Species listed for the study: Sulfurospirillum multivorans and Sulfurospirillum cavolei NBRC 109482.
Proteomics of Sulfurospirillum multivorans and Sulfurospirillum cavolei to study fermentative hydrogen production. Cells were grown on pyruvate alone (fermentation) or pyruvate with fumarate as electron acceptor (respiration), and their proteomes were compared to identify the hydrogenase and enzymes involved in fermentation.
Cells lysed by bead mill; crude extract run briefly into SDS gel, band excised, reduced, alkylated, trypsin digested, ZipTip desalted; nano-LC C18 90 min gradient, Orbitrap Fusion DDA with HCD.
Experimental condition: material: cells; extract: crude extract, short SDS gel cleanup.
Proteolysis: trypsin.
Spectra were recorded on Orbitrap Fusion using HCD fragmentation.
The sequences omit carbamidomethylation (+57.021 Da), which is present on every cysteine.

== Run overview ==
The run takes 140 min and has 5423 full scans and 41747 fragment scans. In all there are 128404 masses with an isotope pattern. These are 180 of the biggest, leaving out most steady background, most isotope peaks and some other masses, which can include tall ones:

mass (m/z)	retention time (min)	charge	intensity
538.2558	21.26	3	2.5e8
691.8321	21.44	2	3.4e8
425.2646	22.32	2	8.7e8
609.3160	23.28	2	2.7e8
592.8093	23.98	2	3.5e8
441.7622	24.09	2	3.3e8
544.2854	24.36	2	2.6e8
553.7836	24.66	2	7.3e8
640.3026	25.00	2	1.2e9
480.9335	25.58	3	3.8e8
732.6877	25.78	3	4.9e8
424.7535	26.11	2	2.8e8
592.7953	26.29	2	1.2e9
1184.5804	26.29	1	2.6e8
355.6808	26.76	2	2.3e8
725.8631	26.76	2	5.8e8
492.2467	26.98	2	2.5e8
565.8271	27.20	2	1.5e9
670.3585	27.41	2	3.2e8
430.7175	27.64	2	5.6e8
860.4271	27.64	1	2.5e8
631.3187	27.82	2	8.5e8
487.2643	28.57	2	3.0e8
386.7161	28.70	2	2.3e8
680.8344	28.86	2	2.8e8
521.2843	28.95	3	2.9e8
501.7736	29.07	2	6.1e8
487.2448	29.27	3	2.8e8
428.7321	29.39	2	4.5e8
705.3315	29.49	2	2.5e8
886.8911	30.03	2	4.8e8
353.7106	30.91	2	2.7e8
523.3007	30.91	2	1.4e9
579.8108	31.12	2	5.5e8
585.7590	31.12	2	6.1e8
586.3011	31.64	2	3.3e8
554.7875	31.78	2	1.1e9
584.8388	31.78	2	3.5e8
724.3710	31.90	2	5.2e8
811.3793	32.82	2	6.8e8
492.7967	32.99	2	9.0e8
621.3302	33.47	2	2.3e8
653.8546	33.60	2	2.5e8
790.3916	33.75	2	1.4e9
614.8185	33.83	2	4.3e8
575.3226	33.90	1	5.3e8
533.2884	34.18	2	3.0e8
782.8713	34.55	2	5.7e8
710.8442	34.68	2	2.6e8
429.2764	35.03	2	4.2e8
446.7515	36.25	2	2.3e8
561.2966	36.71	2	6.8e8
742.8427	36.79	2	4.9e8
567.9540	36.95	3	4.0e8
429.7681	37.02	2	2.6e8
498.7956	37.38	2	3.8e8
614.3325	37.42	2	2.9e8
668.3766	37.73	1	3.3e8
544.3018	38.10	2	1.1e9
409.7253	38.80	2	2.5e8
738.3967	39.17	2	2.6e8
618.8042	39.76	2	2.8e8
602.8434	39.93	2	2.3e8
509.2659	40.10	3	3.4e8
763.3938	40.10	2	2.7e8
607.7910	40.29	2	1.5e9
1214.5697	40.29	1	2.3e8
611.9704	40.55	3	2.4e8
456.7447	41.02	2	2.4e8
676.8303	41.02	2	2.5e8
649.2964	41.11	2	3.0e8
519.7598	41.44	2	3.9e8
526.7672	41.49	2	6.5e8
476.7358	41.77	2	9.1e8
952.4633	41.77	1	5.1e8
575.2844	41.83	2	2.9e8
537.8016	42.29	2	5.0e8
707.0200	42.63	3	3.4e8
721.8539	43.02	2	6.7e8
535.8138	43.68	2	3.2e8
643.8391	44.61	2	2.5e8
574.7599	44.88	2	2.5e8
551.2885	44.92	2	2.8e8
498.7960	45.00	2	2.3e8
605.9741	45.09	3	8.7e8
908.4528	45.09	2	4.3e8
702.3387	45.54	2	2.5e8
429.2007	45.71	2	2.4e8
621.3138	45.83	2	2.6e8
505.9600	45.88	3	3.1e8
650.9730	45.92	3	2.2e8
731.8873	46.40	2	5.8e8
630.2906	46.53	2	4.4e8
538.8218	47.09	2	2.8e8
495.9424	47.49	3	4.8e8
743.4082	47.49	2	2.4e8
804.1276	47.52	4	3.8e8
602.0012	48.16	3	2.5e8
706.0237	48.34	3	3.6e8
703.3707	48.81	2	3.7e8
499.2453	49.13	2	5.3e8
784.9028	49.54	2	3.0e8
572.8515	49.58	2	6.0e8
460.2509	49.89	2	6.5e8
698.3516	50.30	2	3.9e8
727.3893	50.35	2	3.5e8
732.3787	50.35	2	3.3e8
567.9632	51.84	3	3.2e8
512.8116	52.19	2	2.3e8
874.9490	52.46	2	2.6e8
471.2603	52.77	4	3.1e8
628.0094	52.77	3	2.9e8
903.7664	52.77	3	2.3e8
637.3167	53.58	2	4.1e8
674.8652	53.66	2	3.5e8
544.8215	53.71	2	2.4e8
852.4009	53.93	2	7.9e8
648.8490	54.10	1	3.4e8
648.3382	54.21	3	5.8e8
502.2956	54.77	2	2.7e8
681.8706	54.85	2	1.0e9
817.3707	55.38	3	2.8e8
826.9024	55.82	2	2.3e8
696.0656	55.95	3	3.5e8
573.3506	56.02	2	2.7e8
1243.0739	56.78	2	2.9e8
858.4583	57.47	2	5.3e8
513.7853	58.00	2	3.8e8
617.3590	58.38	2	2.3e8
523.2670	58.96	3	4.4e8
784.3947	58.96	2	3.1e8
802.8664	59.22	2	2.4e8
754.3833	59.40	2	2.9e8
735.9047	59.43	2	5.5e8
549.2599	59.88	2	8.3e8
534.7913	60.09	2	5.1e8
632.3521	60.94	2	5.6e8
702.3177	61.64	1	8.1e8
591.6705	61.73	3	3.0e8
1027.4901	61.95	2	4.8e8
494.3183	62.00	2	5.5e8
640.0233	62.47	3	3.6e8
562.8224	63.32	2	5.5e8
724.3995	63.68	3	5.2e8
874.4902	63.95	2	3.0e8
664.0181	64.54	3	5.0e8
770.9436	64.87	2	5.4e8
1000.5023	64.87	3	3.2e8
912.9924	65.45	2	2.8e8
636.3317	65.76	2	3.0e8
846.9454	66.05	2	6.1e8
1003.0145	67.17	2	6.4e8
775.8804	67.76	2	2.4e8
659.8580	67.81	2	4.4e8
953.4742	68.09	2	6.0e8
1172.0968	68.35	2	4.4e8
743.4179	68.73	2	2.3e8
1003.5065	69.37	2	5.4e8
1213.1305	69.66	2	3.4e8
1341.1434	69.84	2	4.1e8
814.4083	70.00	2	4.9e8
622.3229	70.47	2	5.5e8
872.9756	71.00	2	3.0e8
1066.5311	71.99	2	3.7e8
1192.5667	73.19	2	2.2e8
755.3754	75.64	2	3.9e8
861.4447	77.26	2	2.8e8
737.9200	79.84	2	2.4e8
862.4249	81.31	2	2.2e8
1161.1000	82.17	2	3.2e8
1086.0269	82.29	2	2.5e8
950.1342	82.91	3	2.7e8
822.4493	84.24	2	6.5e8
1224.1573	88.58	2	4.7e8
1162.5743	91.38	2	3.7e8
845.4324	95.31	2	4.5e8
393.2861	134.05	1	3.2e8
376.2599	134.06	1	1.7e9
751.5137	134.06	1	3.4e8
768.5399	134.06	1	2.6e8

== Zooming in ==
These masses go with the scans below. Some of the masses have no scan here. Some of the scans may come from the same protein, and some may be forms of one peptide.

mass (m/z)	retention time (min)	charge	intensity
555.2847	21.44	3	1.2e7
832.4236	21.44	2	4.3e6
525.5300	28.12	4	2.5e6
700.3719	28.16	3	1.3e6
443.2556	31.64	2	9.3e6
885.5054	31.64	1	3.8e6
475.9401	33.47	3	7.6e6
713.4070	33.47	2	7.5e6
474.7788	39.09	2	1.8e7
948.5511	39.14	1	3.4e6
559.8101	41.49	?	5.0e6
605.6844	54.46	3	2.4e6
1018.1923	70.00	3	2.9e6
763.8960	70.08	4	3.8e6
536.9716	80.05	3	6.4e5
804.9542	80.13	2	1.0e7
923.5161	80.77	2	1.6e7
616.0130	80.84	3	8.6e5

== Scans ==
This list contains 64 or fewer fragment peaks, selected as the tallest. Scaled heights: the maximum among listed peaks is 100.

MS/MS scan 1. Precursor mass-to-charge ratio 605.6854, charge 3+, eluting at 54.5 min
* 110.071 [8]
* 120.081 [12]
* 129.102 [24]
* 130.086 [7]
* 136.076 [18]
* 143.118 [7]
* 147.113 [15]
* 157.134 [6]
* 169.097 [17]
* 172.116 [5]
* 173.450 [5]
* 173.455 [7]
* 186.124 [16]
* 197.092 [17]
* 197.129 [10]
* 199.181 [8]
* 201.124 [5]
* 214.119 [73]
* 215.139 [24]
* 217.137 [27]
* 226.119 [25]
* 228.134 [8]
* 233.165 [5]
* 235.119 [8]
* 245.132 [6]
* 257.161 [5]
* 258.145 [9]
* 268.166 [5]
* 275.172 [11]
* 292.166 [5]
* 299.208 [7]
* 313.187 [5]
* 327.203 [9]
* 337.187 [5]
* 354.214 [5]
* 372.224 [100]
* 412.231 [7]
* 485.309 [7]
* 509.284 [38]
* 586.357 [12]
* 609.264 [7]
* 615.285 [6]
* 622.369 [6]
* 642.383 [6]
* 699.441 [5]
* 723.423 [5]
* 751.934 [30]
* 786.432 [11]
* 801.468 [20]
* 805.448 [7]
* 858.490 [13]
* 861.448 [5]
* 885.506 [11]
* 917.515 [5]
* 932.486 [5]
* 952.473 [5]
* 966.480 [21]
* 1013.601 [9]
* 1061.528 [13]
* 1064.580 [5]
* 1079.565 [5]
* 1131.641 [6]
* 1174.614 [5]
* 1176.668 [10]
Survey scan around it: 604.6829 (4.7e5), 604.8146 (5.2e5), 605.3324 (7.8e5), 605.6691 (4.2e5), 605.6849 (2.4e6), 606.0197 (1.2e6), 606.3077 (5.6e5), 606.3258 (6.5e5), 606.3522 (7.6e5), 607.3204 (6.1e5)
Hits:
#1 VNVGGLVYKDAITIPQK (very strong, 99%)
Source protein: RND efflux system, membrane fusion protein CmeA (SMUL_1359, A0AA86AKT9)
Annotation:
* 129.102 = y1-H2O
* 130.086 = y1-NH3
* 136.076 = imm. Y
* 147.113 = y1
* 186.124 = a2
* 197.092 = b2-NH3
* 197.129 = internal IT-H2O
* 214.119 = b2
* 215.139 = internal IT
* 226.119 = internal PQ
* 228.134 = internal GGL
* 257.161 = y2-H2O
* 258.145 = y2-NH3
* 275.172 = y2
* 292.166 = internal YK
* 313.187 = b3
* 327.203 = internal VGGL
* 354.214 = y3-H2O
* 372.224 = y3
* 485.309 = y4
* 586.357 = y5
* 699.441 = y6
* 723.423 = y13++
* 751.934 = y14++
* 801.468 = y15++
* 858.490 = y16++
* 885.506 = y8
* 1013.601 = y9
* 1176.668 = y10
Probably mixed in: ELGITHVEAELLPHQK [z=3] - y3 412.231, y4 509.284, y5 622.369, y9 1064.580

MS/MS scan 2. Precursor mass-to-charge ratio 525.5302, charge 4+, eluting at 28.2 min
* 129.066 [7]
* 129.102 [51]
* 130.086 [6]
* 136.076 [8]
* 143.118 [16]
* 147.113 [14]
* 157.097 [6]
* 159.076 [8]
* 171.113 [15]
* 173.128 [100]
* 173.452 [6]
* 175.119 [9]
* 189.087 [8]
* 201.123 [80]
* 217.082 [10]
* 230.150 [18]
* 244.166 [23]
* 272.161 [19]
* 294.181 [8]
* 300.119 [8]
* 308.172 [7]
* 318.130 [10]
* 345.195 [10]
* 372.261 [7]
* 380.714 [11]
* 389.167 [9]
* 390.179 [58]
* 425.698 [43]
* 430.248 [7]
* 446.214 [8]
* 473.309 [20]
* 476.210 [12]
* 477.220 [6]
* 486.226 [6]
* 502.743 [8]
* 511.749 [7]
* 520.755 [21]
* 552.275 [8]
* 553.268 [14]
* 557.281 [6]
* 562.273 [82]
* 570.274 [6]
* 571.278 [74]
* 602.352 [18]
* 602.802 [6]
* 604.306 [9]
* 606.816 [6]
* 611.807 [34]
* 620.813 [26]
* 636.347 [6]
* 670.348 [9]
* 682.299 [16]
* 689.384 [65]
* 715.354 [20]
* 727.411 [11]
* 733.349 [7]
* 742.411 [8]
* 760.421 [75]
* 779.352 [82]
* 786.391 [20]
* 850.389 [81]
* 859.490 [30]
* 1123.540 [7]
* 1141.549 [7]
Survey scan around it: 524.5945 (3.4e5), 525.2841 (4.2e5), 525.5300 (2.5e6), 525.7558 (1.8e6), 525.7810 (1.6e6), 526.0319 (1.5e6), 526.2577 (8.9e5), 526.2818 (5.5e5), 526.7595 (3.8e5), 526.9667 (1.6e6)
Hits:
#1 VAHKAESTSETVVASETKPK (very strong, 99%)
Source protein: Uncharacterized protein (SMUL_2746, A0AA86ANB8)
Annotation:
* 129.102 = y1-H2O
* 130.086 = y1-NH3
* 143.118 = a2
* 147.113 = y1
* 159.076 = internal AS
* 171.113 = b2
* 173.128 = internal TV-CO
* 189.087 = internal ST
* 201.123 = internal TV
* 217.082 = internal ES
* 230.150 = internal TK
* 244.166 = y2
* 300.119 = internal EST-H2O
* 308.172 = b3
* 318.130 = internal EST
* 345.195 = y6++
* 372.261 = y3
* 380.714 = y7++
* 389.167 = internal AEST
* 430.248 = y8++
* 473.309 = y4
* 511.749 = b10-H2O++
* 520.755 = b10++
* 562.273 = b11-H2O++
* 571.278 = b11++
* 602.352 = y5
* 611.807 = b12-H2O++
* 620.813 = b12++
* 636.347 = b6
* 670.348 = b13++
* 689.384 = y6
* 742.411 = y7-H2O
* 760.421 = y7
* 859.490 = y8
* 1123.540 = b11-H2O
* 1141.549 = b11

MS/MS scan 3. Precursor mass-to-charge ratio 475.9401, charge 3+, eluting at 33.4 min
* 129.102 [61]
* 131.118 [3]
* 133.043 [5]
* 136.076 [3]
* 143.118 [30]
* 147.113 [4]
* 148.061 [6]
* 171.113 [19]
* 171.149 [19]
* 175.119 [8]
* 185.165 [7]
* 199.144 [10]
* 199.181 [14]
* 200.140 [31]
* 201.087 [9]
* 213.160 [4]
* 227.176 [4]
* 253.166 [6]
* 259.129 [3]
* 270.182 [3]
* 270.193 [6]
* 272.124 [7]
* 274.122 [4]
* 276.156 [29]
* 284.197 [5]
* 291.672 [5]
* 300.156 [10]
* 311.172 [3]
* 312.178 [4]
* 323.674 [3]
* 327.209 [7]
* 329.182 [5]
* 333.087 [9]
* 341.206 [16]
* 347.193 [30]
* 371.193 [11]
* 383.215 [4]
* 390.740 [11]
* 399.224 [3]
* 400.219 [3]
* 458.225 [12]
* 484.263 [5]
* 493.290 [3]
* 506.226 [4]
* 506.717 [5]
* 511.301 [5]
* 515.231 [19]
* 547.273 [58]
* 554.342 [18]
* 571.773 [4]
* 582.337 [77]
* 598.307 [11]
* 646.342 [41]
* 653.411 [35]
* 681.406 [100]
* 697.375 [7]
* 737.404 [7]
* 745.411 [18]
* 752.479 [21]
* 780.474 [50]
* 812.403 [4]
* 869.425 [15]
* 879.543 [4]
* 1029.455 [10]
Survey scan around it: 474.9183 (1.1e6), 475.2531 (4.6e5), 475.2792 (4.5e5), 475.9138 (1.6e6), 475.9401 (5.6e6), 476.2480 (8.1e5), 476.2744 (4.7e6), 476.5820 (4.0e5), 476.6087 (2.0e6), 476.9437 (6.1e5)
Hits:
#1 LRPGSAVVVAEAKE (very strong, 99%)
Source protein: RND efflux system, membrane fusion protein CmeA (SMUL_1359, A0AA86AKT9)
Annotation:
* 143.118 = internal AV-CO
* 148.061 = y1
* 171.113 = internal AV
* 171.149 = internal VV-CO
* 175.119 = b3-H2O++
* 199.144 = internal VV
* 200.140 = internal AK
* 201.087 = internal AE
* 253.166 = b2-NH3
* 259.129 = y2-NH3
* 270.182 = internal AVV
* 270.193 = b2
* 272.124 = internal AEA
* 276.156 = y2
* 291.672 = b6++
* 300.156 = internal VAE
* 323.674 = y6++
* 329.182 = y3-H2O
* 341.206 = b7++
* 347.193 = y3
* 371.193 = internal VAEA
* 390.740 = b8++
* 399.224 = internal VVAE
* 400.219 = internal AEAK
* 458.225 = y4-H2O
* 493.290 = b5-H2O
* 511.301 = b5
* 547.273 = y5
* 554.342 = a6
* 582.337 = b6
* 646.342 = y6
* 653.411 = a7
* 681.406 = b7
* 745.411 = y7
* 752.479 = a8
* 780.474 = b8
* 879.543 = b9

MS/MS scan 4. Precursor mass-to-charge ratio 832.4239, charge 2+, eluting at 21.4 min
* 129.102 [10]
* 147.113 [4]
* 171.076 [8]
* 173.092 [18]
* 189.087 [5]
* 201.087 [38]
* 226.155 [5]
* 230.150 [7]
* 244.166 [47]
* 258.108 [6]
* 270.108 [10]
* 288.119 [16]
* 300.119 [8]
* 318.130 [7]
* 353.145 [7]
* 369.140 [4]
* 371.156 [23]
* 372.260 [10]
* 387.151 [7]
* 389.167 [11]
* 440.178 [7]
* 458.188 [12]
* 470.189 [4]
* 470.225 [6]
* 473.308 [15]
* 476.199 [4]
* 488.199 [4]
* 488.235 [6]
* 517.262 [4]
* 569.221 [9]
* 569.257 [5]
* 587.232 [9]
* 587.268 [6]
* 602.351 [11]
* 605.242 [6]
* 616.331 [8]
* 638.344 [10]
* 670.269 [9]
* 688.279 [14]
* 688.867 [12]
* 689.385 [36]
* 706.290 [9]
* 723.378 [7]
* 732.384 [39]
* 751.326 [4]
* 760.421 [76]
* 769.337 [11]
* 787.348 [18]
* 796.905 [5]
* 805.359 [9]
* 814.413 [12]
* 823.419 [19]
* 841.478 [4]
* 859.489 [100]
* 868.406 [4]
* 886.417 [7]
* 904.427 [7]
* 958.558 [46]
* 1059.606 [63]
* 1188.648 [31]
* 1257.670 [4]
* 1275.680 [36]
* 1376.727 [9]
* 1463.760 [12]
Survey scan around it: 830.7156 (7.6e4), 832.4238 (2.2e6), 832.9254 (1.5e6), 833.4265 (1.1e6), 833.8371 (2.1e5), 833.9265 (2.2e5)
Against scan 2, the neutral mass is about 435.26 Da lighter. Shared peaks include that scan's y1, y2, y3, y4, y5, y6, y7 and y8. Moved by the same mass: scan 2's b6 to 201.087 (b2 here), b11 to 706.290 (b7 here).
Hits:
#1 AESTSETVVASETKPK (very strong, 99%)
Source protein: Uncharacterized protein (SMUL_2746, A0AA86ANB8)
Annotation:
* 129.102 = y1-H2O
* 147.113 = y1
* 171.076 = internal ST-H2O
* 173.092 = a2
* 189.087 = internal ST
* 201.087 = b2
* 226.155 = y2-H2O
* 230.150 = internal TK
* 244.166 = y2
* 270.108 = b3-H2O
* 288.119 = b3
* 300.119 = internal EST-H2O
* 318.130 = internal EST
* 371.156 = b4-H2O
* 372.260 = y3
* 389.167 = b4
* 458.188 = b5-H2O
* 473.308 = y4
* 476.199 = b5
* 587.232 = b6-H2O
* 602.351 = y5
* 605.242 = b6
* 638.344 = y12++
* 688.279 = b7-H2O
* 688.867 = y13++
* 689.385 = y6
* 706.290 = b7
* 723.378 = y14-H2O++
* 732.384 = y14++
* 760.421 = y7
* 787.348 = b8-H2O
* 796.905 = y15++
* 805.359 = b8
* 823.419 = precursor-H2O++
* 841.478 = y8-H2O
* 859.489 = y8
* 886.417 = b9-H2O
* 904.427 = b9
* 958.558 = y9
* 1059.606 = y10
* 1188.648 = y11
* 1257.670 = y12-H2O
* 1275.680 = y12
* 1376.727 = y13
* 1463.760 = y14

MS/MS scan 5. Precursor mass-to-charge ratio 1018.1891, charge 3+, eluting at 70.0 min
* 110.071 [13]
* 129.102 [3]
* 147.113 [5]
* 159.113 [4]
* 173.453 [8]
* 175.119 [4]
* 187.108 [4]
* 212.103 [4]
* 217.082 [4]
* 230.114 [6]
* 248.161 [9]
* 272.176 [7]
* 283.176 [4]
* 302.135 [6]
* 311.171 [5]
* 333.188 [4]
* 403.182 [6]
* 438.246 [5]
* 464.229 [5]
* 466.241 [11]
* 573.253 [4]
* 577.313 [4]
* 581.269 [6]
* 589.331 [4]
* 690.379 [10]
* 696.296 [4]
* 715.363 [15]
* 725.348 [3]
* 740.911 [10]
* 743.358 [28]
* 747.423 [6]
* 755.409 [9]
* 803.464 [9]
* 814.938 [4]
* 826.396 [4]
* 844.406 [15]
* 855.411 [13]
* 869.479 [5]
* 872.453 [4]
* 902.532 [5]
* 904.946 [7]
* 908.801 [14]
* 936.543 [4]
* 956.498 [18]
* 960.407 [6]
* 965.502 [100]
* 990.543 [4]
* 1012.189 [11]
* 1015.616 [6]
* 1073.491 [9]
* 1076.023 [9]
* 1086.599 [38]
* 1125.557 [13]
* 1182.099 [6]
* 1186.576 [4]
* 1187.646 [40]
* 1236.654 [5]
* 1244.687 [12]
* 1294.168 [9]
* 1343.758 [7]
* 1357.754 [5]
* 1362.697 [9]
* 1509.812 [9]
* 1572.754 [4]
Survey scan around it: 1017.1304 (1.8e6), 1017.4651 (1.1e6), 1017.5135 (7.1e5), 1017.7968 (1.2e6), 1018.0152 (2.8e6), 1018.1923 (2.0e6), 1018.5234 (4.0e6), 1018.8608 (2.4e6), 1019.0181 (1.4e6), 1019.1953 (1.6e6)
Hits:
#1 AGTVHDDTYIIESGLHVNDLVITNNLTK (very strong, 99%)
Source protein: RND efflux system, membrane fusion protein CmeA (SMUL_1359, A0AA86AKT9)
Annotation:
* 110.071 = imm. H
* 129.102 = y1-H2O
* 147.113 = y1
* 212.103 = b3-H2O
* 230.114 = b3
* 248.161 = y2
* 311.171 = b4-H2O
* 438.246 = a5
* 466.241 = b5
* 581.269 = b6
* 589.331 = y5
* 690.379 = y6
* 696.296 = b7
* 740.911 = y13++
* 803.464 = y7
* 855.411 = b16++
* 869.479 = y16++
* 902.532 = y8
* 904.946 = b17++
* 960.407 = b9
* 990.543 = y18++
* 1012.189 = precursor-H2O+++
* 1015.616 = y9
* 1073.491 = b10
* 1076.023 = b20++
* 1125.557 = b21++
* 1182.099 = b22++
* 1186.576 = b11
* 1236.654 = y22++
* 1244.687 = y11
* 1294.168 = y23++
* 1343.758 = y12
* 1362.697 = y24++
* 1572.754 = b15

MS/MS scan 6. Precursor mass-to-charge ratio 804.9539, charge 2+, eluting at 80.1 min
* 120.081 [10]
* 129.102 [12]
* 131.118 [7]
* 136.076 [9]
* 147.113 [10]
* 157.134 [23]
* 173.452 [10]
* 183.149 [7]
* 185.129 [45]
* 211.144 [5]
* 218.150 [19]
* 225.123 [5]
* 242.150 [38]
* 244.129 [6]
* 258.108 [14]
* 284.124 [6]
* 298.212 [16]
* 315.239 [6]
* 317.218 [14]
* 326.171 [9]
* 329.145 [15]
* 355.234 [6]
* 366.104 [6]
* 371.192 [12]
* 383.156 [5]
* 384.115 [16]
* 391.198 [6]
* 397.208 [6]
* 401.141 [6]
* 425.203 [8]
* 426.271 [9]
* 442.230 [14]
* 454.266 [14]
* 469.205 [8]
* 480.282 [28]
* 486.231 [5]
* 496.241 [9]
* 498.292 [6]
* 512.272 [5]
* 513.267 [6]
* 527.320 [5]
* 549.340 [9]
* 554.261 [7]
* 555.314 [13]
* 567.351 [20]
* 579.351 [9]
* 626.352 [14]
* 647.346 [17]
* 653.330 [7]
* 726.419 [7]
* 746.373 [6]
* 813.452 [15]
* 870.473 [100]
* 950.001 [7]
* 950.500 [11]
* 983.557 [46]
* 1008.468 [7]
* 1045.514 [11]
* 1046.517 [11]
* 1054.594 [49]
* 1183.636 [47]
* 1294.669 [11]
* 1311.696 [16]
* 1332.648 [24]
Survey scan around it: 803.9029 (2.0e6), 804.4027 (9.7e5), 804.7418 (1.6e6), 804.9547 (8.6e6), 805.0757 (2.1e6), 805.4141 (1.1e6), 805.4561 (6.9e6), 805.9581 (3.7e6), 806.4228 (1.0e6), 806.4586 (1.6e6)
Hits:
#1 ALLQEAIGSFVYVAK (very strong, 99%)
Source protein: RND efflux system, membrane fusion protein CmeA (SMUL_1359, A0AA86AKT9)
Annotation:
* 120.081 = imm. F
* 129.102 = y1-H2O
* 136.076 = imm. Y
* 147.113 = y1
* 157.134 = a2
* 185.129 = b2
* 218.150 = y2
* 242.150 = internal LQ
* 258.108 = internal QE
* 298.212 = b3
* 317.218 = y3
* 329.145 = internal QEA
* 355.234 = internal LLQ
* 371.192 = internal LQE
* 391.198 = internal GSFV
* 426.271 = b4
* 442.230 = internal LQEA
* 480.282 = y4
* 527.320 = a5
* 555.314 = b5
* 579.351 = y5
* 626.352 = b6
* 647.346 = y12-H2O++
* 726.419 = y6
* 813.452 = y7
* 870.473 = y8
* 983.557 = y9
* 1054.594 = y10
* 1183.636 = y11
* 1294.669 = y12-NH3
* 1311.696 = y12

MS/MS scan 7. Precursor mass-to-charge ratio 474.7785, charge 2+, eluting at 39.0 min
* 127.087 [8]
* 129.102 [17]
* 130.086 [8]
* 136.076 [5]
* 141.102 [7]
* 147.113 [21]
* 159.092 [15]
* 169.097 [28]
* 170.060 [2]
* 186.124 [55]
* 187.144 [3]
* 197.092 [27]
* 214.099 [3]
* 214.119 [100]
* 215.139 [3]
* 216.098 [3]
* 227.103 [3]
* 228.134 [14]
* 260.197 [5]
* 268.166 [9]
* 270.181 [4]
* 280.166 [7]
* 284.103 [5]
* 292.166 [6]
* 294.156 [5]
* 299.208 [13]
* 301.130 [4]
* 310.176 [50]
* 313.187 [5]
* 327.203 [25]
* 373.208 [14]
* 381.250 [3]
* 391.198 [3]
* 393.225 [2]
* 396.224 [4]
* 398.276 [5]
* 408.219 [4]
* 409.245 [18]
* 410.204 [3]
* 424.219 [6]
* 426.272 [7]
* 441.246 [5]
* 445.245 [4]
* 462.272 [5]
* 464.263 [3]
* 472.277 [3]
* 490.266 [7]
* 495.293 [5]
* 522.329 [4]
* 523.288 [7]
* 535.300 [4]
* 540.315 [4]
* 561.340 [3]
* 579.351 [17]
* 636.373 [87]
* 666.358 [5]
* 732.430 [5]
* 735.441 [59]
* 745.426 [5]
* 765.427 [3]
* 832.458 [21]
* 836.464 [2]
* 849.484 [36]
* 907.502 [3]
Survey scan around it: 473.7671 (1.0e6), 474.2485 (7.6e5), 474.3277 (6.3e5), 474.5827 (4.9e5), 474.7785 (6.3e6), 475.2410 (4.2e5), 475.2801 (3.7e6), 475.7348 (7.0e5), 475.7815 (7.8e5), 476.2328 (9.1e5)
Relative to scan 1, this peptide measures about 866.49 Da lighter. The peaks in common include that scan's b2, b3 and y1. Moved by the same mass: that scan's y10 to 310.176 (y2 here).
Hits:
#1 VNVGGLVYK (very strong, 99%)
Source protein: RND efflux system, membrane fusion protein CmeA (SMUL_1359, A0AA86AKT9)
Annotation:
* 129.102 = y1-H2O
* 130.086 = y1-NH3
* 136.076 = imm. Y
* 147.113 = y1
* 186.124 = a2
* 197.092 = b2-NH3
* 214.119 = b2
* 228.134 = internal GGL
* 270.181 = internal GLV
* 292.166 = y2-H2O
* 310.176 = y2
* 313.187 = b3
* 327.203 = internal VGGL
* 409.245 = y3
* 410.204 = b5-NH3
* 522.329 = y4
* 523.288 = b6-NH3
* 540.315 = b6
* 579.351 = y5
* 636.373 = y6
* 735.441 = y7
* 832.458 = y8-NH3
* 849.484 = y8
Probably mixed in: NVWNAAVGHVPEK [z=3] - y3 373.208, y4 472.277, y6 666.358, y7 765.427, y8 836.464, y9 907.502

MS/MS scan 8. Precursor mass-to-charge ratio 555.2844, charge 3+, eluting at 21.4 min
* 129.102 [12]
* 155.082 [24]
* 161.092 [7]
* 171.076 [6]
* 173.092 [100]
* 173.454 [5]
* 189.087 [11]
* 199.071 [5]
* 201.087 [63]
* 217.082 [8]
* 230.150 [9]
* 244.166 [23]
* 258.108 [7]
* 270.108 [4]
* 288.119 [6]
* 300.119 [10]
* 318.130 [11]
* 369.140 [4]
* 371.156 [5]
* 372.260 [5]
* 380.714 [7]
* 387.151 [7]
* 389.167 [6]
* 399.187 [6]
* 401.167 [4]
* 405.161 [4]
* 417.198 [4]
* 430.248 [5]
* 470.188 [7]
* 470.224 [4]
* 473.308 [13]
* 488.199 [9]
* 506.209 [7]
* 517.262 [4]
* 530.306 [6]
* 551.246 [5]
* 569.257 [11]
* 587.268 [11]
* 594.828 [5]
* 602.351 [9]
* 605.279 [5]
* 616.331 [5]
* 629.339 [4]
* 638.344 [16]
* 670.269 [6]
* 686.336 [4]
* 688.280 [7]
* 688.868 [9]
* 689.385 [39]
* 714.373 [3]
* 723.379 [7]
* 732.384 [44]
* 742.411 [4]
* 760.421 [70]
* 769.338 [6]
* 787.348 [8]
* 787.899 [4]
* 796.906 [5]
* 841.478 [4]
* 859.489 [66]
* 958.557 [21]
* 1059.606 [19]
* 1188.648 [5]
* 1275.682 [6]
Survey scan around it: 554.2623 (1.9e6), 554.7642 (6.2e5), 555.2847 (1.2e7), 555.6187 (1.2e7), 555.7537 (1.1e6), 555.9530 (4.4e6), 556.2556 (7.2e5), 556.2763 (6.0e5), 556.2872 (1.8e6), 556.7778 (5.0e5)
The same neutral mass as scan 4, in a different charge state and at about the same time. Recurring here: that scan's y9, y10, y11, y12, y12++, y13++, y14++ and y15++.
Hits:
#1 AESTSETVVASETKPK (very strong, 99%)
Source protein: Uncharacterized protein (SMUL_2746, A0AA86ANB8)
Annotation:
* 129.102 = y1-H2O
* 161.092 = internal ST-CO
* 171.076 = internal ST-H2O
* 173.092 = a2
* 189.087 = internal ST
* 199.071 = internal ES-H2O
* 201.087 = b2
* 217.082 = internal ES
* 230.150 = internal TK
* 244.166 = y2
* 270.108 = b3-H2O
* 288.119 = b3
* 300.119 = internal EST-H2O
* 318.130 = internal EST
* 371.156 = b4-H2O
* 372.260 = y3
* 380.714 = y7++
* 389.167 = b4
* 405.161 = internal ESTS
* 417.198 = internal SETV
* 430.248 = y8++
* 473.308 = y4
* 530.306 = y10++
* 594.828 = y11++
* 602.351 = y5
* 629.339 = y12-H2O++
* 638.344 = y12++
* 688.280 = b7-H2O
* 688.868 = y13++
* 689.385 = y6
* 723.379 = y14-H2O++
* 732.384 = y14++
* 742.411 = y7-H2O
* 760.421 = y7
* 787.348 = b8-H2O
* 787.899 = y15-H2O++
* 796.906 = y15++
* 841.478 = y8-H2O
* 859.489 = y8
* 958.557 = y9
* 1059.606 = y10
* 1188.648 = y11
* 1275.682 = y12

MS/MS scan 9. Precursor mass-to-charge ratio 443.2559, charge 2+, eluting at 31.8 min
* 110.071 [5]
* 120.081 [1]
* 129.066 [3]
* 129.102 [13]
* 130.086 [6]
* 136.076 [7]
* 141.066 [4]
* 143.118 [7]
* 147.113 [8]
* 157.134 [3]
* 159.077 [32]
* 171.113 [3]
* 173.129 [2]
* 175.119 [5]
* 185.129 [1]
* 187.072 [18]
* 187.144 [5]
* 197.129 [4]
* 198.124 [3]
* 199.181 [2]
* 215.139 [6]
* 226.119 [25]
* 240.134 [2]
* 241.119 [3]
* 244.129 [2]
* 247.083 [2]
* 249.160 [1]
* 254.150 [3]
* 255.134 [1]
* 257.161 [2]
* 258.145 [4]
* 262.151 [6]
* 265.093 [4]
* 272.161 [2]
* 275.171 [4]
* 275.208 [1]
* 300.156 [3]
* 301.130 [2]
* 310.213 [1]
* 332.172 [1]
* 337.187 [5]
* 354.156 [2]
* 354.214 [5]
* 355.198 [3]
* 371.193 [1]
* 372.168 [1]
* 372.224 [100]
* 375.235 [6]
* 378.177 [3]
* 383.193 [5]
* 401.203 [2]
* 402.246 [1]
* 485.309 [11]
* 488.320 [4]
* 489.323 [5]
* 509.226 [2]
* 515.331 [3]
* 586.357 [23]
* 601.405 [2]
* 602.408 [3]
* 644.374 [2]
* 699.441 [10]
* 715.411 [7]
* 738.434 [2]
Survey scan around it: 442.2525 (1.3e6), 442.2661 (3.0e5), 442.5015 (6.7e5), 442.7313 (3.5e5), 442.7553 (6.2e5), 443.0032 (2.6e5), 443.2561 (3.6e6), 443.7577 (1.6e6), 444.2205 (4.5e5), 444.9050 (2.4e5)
Relative to scan 1, this peptide measures about 929.54 Da lighter. The peaks in common include that scan's y1, y2, y3, y4, y5 and y6.
Hits:
#1 DAITIPQK (very strong, 99%)
Source protein: RND efflux system, membrane fusion protein CmeA (SMUL_1359, A0AA86AKT9)
Annotation:
* 129.102 = y1-H2O
* 130.086 = y1-NH3
* 147.113 = y1
* 157.134 = internal AI-CO
* 159.077 = a2
* 185.129 = internal AI
* 187.072 = b2
* 187.144 = internal IT-CO
* 197.129 = internal IT-H2O
* 198.124 = internal PQ-CO
* 215.139 = internal IT
* 226.119 = internal PQ
* 257.161 = y2-H2O
* 258.145 = y2-NH3
* 272.161 = a3
* 275.171 = y2
* 300.156 = b3
* 354.214 = y3-H2O
* 355.198 = y3-NH3
* 372.224 = y3
* 383.193 = b4-H2O
* 401.203 = b4
* 485.309 = y4
* 586.357 = y5
* 699.441 = y6
Probably mixed in: AVAEILNR [z=2] - b2 171.113, y1 175.119, b4 371.193, y3 402.246, y4 515.331, y5 644.374, y6 715.411

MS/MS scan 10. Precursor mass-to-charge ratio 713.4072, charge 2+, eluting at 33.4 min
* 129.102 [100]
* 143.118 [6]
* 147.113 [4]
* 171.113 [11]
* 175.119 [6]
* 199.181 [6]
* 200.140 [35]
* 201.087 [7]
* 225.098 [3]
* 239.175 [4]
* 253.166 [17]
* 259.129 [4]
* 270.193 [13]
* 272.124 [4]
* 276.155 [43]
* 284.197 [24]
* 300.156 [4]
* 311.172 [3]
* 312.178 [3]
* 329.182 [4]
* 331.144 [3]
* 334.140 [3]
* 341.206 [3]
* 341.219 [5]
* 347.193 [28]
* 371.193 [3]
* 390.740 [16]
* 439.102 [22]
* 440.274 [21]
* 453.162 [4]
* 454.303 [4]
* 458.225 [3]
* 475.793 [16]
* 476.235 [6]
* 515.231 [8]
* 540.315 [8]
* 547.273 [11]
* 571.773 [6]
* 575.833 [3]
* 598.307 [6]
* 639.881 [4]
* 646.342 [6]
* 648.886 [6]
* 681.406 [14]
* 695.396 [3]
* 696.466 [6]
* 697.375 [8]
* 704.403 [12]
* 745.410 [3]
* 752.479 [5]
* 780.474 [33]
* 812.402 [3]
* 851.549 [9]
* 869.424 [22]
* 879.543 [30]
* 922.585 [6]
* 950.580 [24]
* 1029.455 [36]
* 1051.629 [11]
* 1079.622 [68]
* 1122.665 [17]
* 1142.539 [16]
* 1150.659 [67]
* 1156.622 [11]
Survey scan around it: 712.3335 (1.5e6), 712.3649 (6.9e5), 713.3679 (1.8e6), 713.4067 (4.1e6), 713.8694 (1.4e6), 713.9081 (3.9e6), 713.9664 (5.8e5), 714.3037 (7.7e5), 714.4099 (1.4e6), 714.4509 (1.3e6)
Same neutral mass as scan 3, at another charge and at about the same time. The peaks in common include that scan's b8, b8++, b9, y2, y3, y5, y6 and y7.
Hits:
#1 LRPGSAVVVAEAKE (very strong, 99%)
Source protein: RND efflux system, membrane fusion protein CmeA (SMUL_1359, A0AA86AKT9)
Annotation:
* 143.118 = internal AV-CO
* 171.113 = internal AV
* 200.140 = internal AK
* 201.087 = internal AE
* 253.166 = b2-NH3
* 259.129 = y2-NH3
* 270.193 = b2
* 272.124 = internal AEA
* 276.155 = y2
* 300.156 = internal VAE
* 329.182 = y3-H2O
* 341.206 = b7++
* 347.193 = y3
* 371.193 = internal VAEA
* 390.740 = b8++
* 440.274 = b9++
* 458.225 = y4-H2O
* 475.793 = b10++
* 476.235 = y4
* 540.315 = b11++
* 547.273 = y5
* 575.833 = b12++
* 639.881 = b13++
* 646.342 = y6
* 681.406 = b7
* 704.403 = precursor-H2O++
* 745.410 = y7
* 752.479 = a8
* 780.474 = b8
* 851.549 = a9
* 879.543 = b9
* 922.585 = a10
* 950.580 = b10
* 1051.629 = a11
* 1079.622 = b11
* 1122.665 = a12
* 1150.659 = b12
* 1156.622 = y12

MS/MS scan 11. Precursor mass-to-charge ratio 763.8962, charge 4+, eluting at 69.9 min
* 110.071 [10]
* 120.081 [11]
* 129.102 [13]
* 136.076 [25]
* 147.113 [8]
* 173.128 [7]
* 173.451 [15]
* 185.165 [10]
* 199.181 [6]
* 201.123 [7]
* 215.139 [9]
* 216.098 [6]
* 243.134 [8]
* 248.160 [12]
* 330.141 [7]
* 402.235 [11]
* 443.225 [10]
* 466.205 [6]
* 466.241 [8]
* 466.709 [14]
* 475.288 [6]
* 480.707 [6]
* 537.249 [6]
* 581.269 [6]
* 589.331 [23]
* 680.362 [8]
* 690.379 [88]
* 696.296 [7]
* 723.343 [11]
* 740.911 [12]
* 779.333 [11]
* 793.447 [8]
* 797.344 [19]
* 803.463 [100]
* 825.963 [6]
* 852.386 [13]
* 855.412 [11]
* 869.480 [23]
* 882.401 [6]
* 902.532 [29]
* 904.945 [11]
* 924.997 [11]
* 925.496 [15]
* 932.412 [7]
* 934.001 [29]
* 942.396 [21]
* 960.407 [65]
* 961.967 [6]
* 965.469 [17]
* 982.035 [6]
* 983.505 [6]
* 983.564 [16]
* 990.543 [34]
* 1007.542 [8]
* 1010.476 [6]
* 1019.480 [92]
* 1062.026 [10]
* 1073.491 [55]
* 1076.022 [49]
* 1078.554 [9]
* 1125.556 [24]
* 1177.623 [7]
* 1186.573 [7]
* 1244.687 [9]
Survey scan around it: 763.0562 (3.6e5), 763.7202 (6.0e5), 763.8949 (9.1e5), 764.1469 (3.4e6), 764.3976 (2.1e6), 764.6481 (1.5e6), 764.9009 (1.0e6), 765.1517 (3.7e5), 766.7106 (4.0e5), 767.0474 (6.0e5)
Same neutral mass as scan 5, at another charge and at about the same time. Recurring here: scan 5's y5, y6, y7, y8, y11, y13++, y16++ and y18++.
Hits:
#1 AGTVHDDTYIIESGLHVNDLVITNNLTK (very strong, 99%)
Source protein: RND efflux system, membrane fusion protein CmeA (SMUL_1359, A0AA86AKT9)
Annotation:
* 110.071 = imm. H
* 129.102 = y1-H2O
* 136.076 = imm. Y
* 147.113 = y1
* 173.128 = internal TV-CO
* 201.123 = internal TV
* 215.139 = internal IT
* 216.098 = internal TN
* 243.134 = internal IE
* 248.160 = y2
* 330.141 = internal TNN
* 402.235 = y7++
* 443.225 = internal ITNN
* 466.205 = internal HVND
* 466.241 = b5
* 475.288 = y4
* 480.707 = b9++
* 537.249 = b10++
* 581.269 = b6
* 589.331 = y5
* 690.379 = y6
* 696.296 = b7
* 740.911 = y13++
* 779.333 = b8-H2O
* 797.344 = b8
* 803.463 = y7
* 825.963 = y15++
* 855.412 = b16++
* 869.480 = y16++
* 902.532 = y8
* 904.945 = b17++
* 924.997 = y17-H2O++
* 925.496 = y17-NH3++
* 932.412 = a9
* 934.001 = y17++
* 942.396 = b9-H2O
* 960.407 = b9
* 961.967 = b18++
* 982.035 = y18-NH3++
* 990.543 = y18++
* 1010.476 = b19-H2O++
* 1019.480 = b19++
* 1073.491 = b10
* 1076.022 = b20++
* 1125.556 = b21++
* 1186.573 = b11
* 1244.687 = y11
Probably mixed in: FFDKNETPSTIDVIFVTADK [z=3] - y6 680.362, y7 793.447, b7 882.401, y9 1007.542

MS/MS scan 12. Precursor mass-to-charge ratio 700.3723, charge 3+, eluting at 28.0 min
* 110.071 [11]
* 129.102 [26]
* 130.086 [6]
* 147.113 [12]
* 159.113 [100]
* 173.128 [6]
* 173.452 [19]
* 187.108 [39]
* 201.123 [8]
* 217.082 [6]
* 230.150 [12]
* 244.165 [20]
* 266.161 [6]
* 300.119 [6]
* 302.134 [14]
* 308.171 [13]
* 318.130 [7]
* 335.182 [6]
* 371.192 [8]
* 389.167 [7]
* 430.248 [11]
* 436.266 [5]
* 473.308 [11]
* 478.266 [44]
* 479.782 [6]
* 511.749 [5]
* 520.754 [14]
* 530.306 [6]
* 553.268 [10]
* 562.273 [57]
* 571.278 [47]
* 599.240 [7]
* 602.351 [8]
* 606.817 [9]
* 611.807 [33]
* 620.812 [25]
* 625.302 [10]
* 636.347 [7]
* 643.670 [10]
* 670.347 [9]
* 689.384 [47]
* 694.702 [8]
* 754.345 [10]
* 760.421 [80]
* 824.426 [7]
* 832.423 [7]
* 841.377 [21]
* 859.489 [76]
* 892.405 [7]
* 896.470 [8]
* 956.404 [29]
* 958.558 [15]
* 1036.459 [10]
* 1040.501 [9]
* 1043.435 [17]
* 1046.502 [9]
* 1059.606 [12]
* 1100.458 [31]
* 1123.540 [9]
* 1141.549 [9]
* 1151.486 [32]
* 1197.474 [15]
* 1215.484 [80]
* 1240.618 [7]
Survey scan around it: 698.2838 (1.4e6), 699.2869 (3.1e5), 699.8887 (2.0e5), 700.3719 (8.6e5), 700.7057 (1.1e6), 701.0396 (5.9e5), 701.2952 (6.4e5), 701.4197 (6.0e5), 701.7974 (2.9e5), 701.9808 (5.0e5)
The same neutral mass as scan 2, in a different charge state and at about the same time. Recurring here: scan 2's y1, y2, y4, y5, y6, y7, y8 and y8++.
Hits:
#1 VAHKAESTSETVVASETKPK (very strong, 99%)
Source protein: Uncharacterized protein (SMUL_2746, A0AA86ANB8)
Annotation:
* 110.071 = imm. H
* 129.102 = y1-H2O
* 130.086 = y1-NH3
* 147.113 = y1
* 173.128 = internal TV-CO
* 201.123 = internal TV
* 217.082 = internal ES
* 230.150 = internal TK
* 244.165 = y2
* 266.161 = internal HK
* 300.119 = internal EST-H2O
* 308.171 = b3
* 318.130 = internal EST
* 389.167 = internal AEST
* 430.248 = y8++
* 436.266 = b4
* 473.308 = y4
* 479.782 = y9++
* 511.749 = b10-H2O++
* 520.754 = b10++
* 530.306 = y10++
* 562.273 = b11-H2O++
* 571.278 = b11++
* 602.351 = y5
* 611.807 = b12-H2O++
* 620.812 = b12++
* 636.347 = b6
* 643.670 = y18+++
* 670.347 = b13++
* 689.384 = y6
* 694.702 = precursor-NH3+++
* 760.421 = y7
* 824.426 = b8
* 832.423 = y16++
* 859.489 = y8
* 896.470 = y17++
* 958.558 = y9
* 1040.501 = b10
* 1059.606 = y10
* 1123.540 = b11-H2O
* 1141.549 = b11
* 1240.618 = b12
Probably mixed in: SVDGSDSEM[Oxidation]PSFK [z=2] - b2 187.108, b3 302.134, y4 478.266, y5 625.302, y6 754.345, y7 841.377, y8 956.404, y9 1043.435, y10 1100.458, y11 1215.484

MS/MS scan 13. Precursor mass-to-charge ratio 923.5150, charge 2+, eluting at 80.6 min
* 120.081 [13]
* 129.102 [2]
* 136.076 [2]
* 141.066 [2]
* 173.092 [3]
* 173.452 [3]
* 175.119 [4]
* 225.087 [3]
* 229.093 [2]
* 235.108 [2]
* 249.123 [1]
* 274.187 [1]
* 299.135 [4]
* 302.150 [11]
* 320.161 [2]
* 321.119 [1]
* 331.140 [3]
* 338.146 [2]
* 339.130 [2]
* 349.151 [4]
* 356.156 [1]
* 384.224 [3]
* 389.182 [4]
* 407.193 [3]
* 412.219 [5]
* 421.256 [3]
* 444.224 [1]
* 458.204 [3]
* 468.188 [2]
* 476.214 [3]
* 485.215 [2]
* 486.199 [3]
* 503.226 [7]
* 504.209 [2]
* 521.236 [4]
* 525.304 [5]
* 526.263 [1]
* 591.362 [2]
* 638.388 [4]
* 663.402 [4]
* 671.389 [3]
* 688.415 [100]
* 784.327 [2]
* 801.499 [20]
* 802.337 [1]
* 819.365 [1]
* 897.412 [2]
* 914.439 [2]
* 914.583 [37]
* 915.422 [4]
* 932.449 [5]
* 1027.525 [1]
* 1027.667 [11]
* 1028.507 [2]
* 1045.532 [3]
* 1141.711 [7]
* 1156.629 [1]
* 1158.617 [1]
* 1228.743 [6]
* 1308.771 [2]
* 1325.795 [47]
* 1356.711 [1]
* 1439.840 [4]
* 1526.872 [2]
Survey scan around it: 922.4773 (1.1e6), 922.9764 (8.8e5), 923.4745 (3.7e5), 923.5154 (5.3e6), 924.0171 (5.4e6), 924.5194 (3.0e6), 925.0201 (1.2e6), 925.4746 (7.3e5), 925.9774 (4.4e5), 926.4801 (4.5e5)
Hits:
#1 ATFSNPSNILIPGLFVR (very strong, 99%)
Source protein: RND efflux system, membrane fusion protein CmeA (SMUL_1359, A0AA86AKT9)
Annotation:
* 120.081 = imm. F
* 173.092 = b2
* 175.119 = y1
* 235.108 = internal FS
* 249.123 = internal TF
* 274.187 = y2
* 299.135 = internal SNP
* 302.150 = b3-H2O
* 320.161 = b3
* 331.140 = internal FSN-H2O
* 349.151 = internal FSN
* 389.182 = b4-H2O
* 407.193 = b4
* 412.219 = internal PSNI
* 421.256 = y3
* 503.226 = b5-H2O
* 504.209 = b5-NH3
* 521.236 = b5
* 525.304 = internal PSNIL
* 591.362 = y5
* 638.388 = internal PSNILI
* 663.402 = y12++
* 671.389 = y6-NH3
* 688.415 = y6
* 801.499 = y7
* 802.337 = b8-NH3
* 819.365 = b8
* 914.439 = b9-H2O
* 914.583 = y8
* 915.422 = b9-NH3
* 932.449 = b9
* 1027.525 = b10-H2O
* 1027.667 = y9
* 1028.507 = b10-NH3
* 1045.532 = b10
* 1141.711 = y10
* 1158.617 = b11
* 1228.743 = y11
* 1308.771 = y12-NH3
* 1325.795 = y12
* 1439.840 = y13
* 1526.872 = y14

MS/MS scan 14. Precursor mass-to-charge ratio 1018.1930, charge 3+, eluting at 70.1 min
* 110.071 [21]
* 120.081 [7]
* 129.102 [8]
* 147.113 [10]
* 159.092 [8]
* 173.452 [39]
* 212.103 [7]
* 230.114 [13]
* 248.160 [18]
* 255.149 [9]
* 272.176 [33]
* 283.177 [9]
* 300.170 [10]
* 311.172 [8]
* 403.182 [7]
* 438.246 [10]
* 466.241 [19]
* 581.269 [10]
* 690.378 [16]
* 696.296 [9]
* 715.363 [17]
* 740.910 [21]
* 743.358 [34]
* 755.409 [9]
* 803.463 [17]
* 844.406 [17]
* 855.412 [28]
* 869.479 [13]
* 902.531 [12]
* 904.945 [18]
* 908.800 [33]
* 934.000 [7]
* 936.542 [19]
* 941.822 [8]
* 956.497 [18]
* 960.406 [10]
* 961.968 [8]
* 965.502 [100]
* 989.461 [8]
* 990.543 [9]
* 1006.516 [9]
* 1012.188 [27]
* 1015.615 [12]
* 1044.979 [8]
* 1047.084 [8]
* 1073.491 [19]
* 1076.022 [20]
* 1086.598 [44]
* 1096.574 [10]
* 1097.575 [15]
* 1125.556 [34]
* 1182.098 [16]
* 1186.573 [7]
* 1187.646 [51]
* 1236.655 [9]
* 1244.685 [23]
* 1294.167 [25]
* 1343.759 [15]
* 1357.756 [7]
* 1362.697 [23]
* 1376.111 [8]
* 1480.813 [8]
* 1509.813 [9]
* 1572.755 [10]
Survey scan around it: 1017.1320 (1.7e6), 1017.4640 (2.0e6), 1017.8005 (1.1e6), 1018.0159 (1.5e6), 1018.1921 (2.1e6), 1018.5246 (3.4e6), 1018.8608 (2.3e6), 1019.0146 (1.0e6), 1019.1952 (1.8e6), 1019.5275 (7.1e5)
Same neutral mass as scan 11, in a different charge state and at about the same time. The peaks in common include scan 11's y6, y7, y8, y11, y13++, y16++, y17++ and y18++.
Hits:
#1 AGTVHDDTYIIESGLHVNDLVITNNLTK (very strong, 99%)
Source protein: RND efflux system, membrane fusion protein CmeA (SMUL_1359, A0AA86AKT9)
Annotation:
* 110.071 = imm. H
* 129.102 = y1-H2O
* 147.113 = y1
* 212.103 = b3-H2O
* 230.114 = b3
* 248.160 = y2
* 311.172 = b4-H2O
* 438.246 = a5
* 466.241 = b5
* 581.269 = b6
* 690.378 = y6
* 696.296 = b7
* 740.910 = y13++
* 803.463 = y7
* 855.412 = b16++
* 869.479 = y16++
* 902.531 = y8
* 904.945 = b17++
* 934.000 = y17++
* 941.822 = y25+++
* 960.406 = b9
* 961.968 = b18++
* 990.543 = y18++
* 1012.188 = precursor-H2O+++
* 1015.615 = y9
* 1047.084 = y19++
* 1073.491 = b10
* 1076.022 = b20++
* 1125.556 = b21++
* 1182.098 = b22++
* 1186.573 = b11
* 1236.655 = y22++
* 1244.685 = y11
* 1294.167 = y23++
* 1343.759 = y12
* 1362.697 = y24++
* 1480.813 = y13
* 1572.755 = b15

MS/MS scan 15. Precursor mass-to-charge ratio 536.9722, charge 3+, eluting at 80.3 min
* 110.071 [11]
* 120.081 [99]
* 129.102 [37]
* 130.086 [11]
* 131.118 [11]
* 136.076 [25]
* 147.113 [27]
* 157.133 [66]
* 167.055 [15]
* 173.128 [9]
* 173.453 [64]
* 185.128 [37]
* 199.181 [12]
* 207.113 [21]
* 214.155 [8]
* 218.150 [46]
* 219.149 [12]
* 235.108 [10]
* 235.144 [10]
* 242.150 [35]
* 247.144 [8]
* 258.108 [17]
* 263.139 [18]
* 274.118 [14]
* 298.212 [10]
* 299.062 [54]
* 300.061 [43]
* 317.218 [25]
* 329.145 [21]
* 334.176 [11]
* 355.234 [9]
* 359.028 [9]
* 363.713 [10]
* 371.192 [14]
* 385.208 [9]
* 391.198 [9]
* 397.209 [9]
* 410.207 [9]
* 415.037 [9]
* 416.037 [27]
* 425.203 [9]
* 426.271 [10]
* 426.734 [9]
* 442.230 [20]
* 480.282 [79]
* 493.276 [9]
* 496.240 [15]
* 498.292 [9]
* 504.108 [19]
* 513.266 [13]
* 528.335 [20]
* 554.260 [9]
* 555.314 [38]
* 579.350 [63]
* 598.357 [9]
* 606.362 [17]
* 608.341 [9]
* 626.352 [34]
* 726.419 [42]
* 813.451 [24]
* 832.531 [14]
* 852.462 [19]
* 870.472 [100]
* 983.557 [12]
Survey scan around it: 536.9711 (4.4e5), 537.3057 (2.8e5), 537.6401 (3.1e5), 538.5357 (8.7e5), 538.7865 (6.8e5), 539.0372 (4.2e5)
The same neutral mass as scan 6, in a different charge state and at about the same time. The peaks in common include that scan's y2, y3, y4, y5, y6, y7, y8 and y9.
Hits:
#1 ALLQEAIGSFVYVAK (very strong, 99%)
Source protein: RND efflux system, membrane fusion protein CmeA (SMUL_1359, A0AA86AKT9)
Annotation:
* 120.081 = imm. F
* 129.102 = y1-H2O
* 130.086 = y1-NH3
* 136.076 = imm. Y
* 147.113 = y1
* 157.133 = a2
* 185.128 = b2
* 207.113 = internal SF-CO
* 214.155 = internal LQ-CO
* 218.150 = y2
* 219.149 = internal FV-CO
* 235.108 = internal SF
* 235.144 = internal VY-CO
* 242.150 = internal LQ
* 247.144 = internal FV
* 258.108 = internal QE
* 263.139 = internal VY
* 298.212 = b3
* 317.218 = y3
* 329.145 = internal QEA
* 334.176 = internal SFV
* 355.234 = internal LLQ
* 363.713 = y6++
* 371.192 = internal LQE
* 391.198 = internal GSFV
* 410.207 = internal FVY
* 426.271 = b4
* 426.734 = y8-H2O++
* 442.230 = internal LQEA
* 480.282 = y4
* 555.314 = b5
* 579.350 = y5
* 598.357 = a6
* 608.341 = b6-H2O
* 626.352 = b6
* 726.419 = y6
* 813.451 = y7
* 852.462 = y8-H2O
* 870.472 = y8
* 983.557 = y9

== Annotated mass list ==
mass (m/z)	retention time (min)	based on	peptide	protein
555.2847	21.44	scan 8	AESTSETVVASETKPK	Uncharacterized protein (A0AA86ANB8)
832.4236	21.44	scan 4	AESTSETVVASETKPK	Uncharacterized protein (A0AA86ANB8)
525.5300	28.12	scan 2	VAHKAESTSETVVASETKPK	Uncharacterized protein (A0AA86ANB8)
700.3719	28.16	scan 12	VAHKAESTSETVVASETKPK	Uncharacterized protein (A0AA86ANB8)
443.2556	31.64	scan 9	DAITIPQK	RND efflux system, membrane fusion protein CmeA (A0AA86AKT9)
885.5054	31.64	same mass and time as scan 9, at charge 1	DAITIPQK	RND efflux system, membrane fusion protein CmeA (A0AA86AKT9)
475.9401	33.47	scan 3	LRPGSAVVVAEAKE	RND efflux system, membrane fusion protein CmeA (A0AA86AKT9)
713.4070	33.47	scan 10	LRPGSAVVVAEAKE	RND efflux system, membrane fusion protein CmeA (A0AA86AKT9)
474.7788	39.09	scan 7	VNVGGLVYK	RND efflux system, membrane fusion protein CmeA (A0AA86AKT9)
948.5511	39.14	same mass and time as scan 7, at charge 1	VNVGGLVYK	RND efflux system, membrane fusion protein CmeA (A0AA86AKT9)
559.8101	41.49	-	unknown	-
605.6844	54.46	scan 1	VNVGGLVYKDAITIPQK	RND efflux system, membrane fusion protein CmeA (A0AA86AKT9)
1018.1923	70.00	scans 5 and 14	AGTVHDDTYIIESGLHVNDLVITNNLTK	RND efflux system, membrane fusion protein CmeA (A0AA86AKT9)
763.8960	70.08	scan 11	AGTVHDDTYIIESGLHVNDLVITNNLTK	RND efflux system, membrane fusion protein CmeA (A0AA86AKT9)
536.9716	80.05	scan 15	ALLQEAIGSFVYVAK	RND efflux system, membrane fusion protein CmeA (A0AA86AKT9)
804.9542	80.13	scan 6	ALLQEAIGSFVYVAK	RND efflux system, membrane fusion protein CmeA (A0AA86AKT9)
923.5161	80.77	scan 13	ATFSNPSNILIPGLFVR	RND efflux system, membrane fusion protein CmeA (A0AA86AKT9)
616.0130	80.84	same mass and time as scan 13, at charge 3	ATFSNPSNILIPGLFVR	RND efflux system, membrane fusion protein CmeA (A0AA86AKT9)

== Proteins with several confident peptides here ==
- Scans 1, 3, 5, 6, 7, 9, 10, 11, 13, 14 and 15: 7 peptides of RND efflux system, membrane fusion protein CmeA (SMUL_1359, A0AA86AKT9). These scans cover residues 286-334 and 345-386 of its 386 residues.
- Scans 2, 4, 8 and 12: 2 peptides of Uncharacterized protein (SMUL_2746, A0AA86ANB8). These scans cover residues 78-97 of its 107 residues.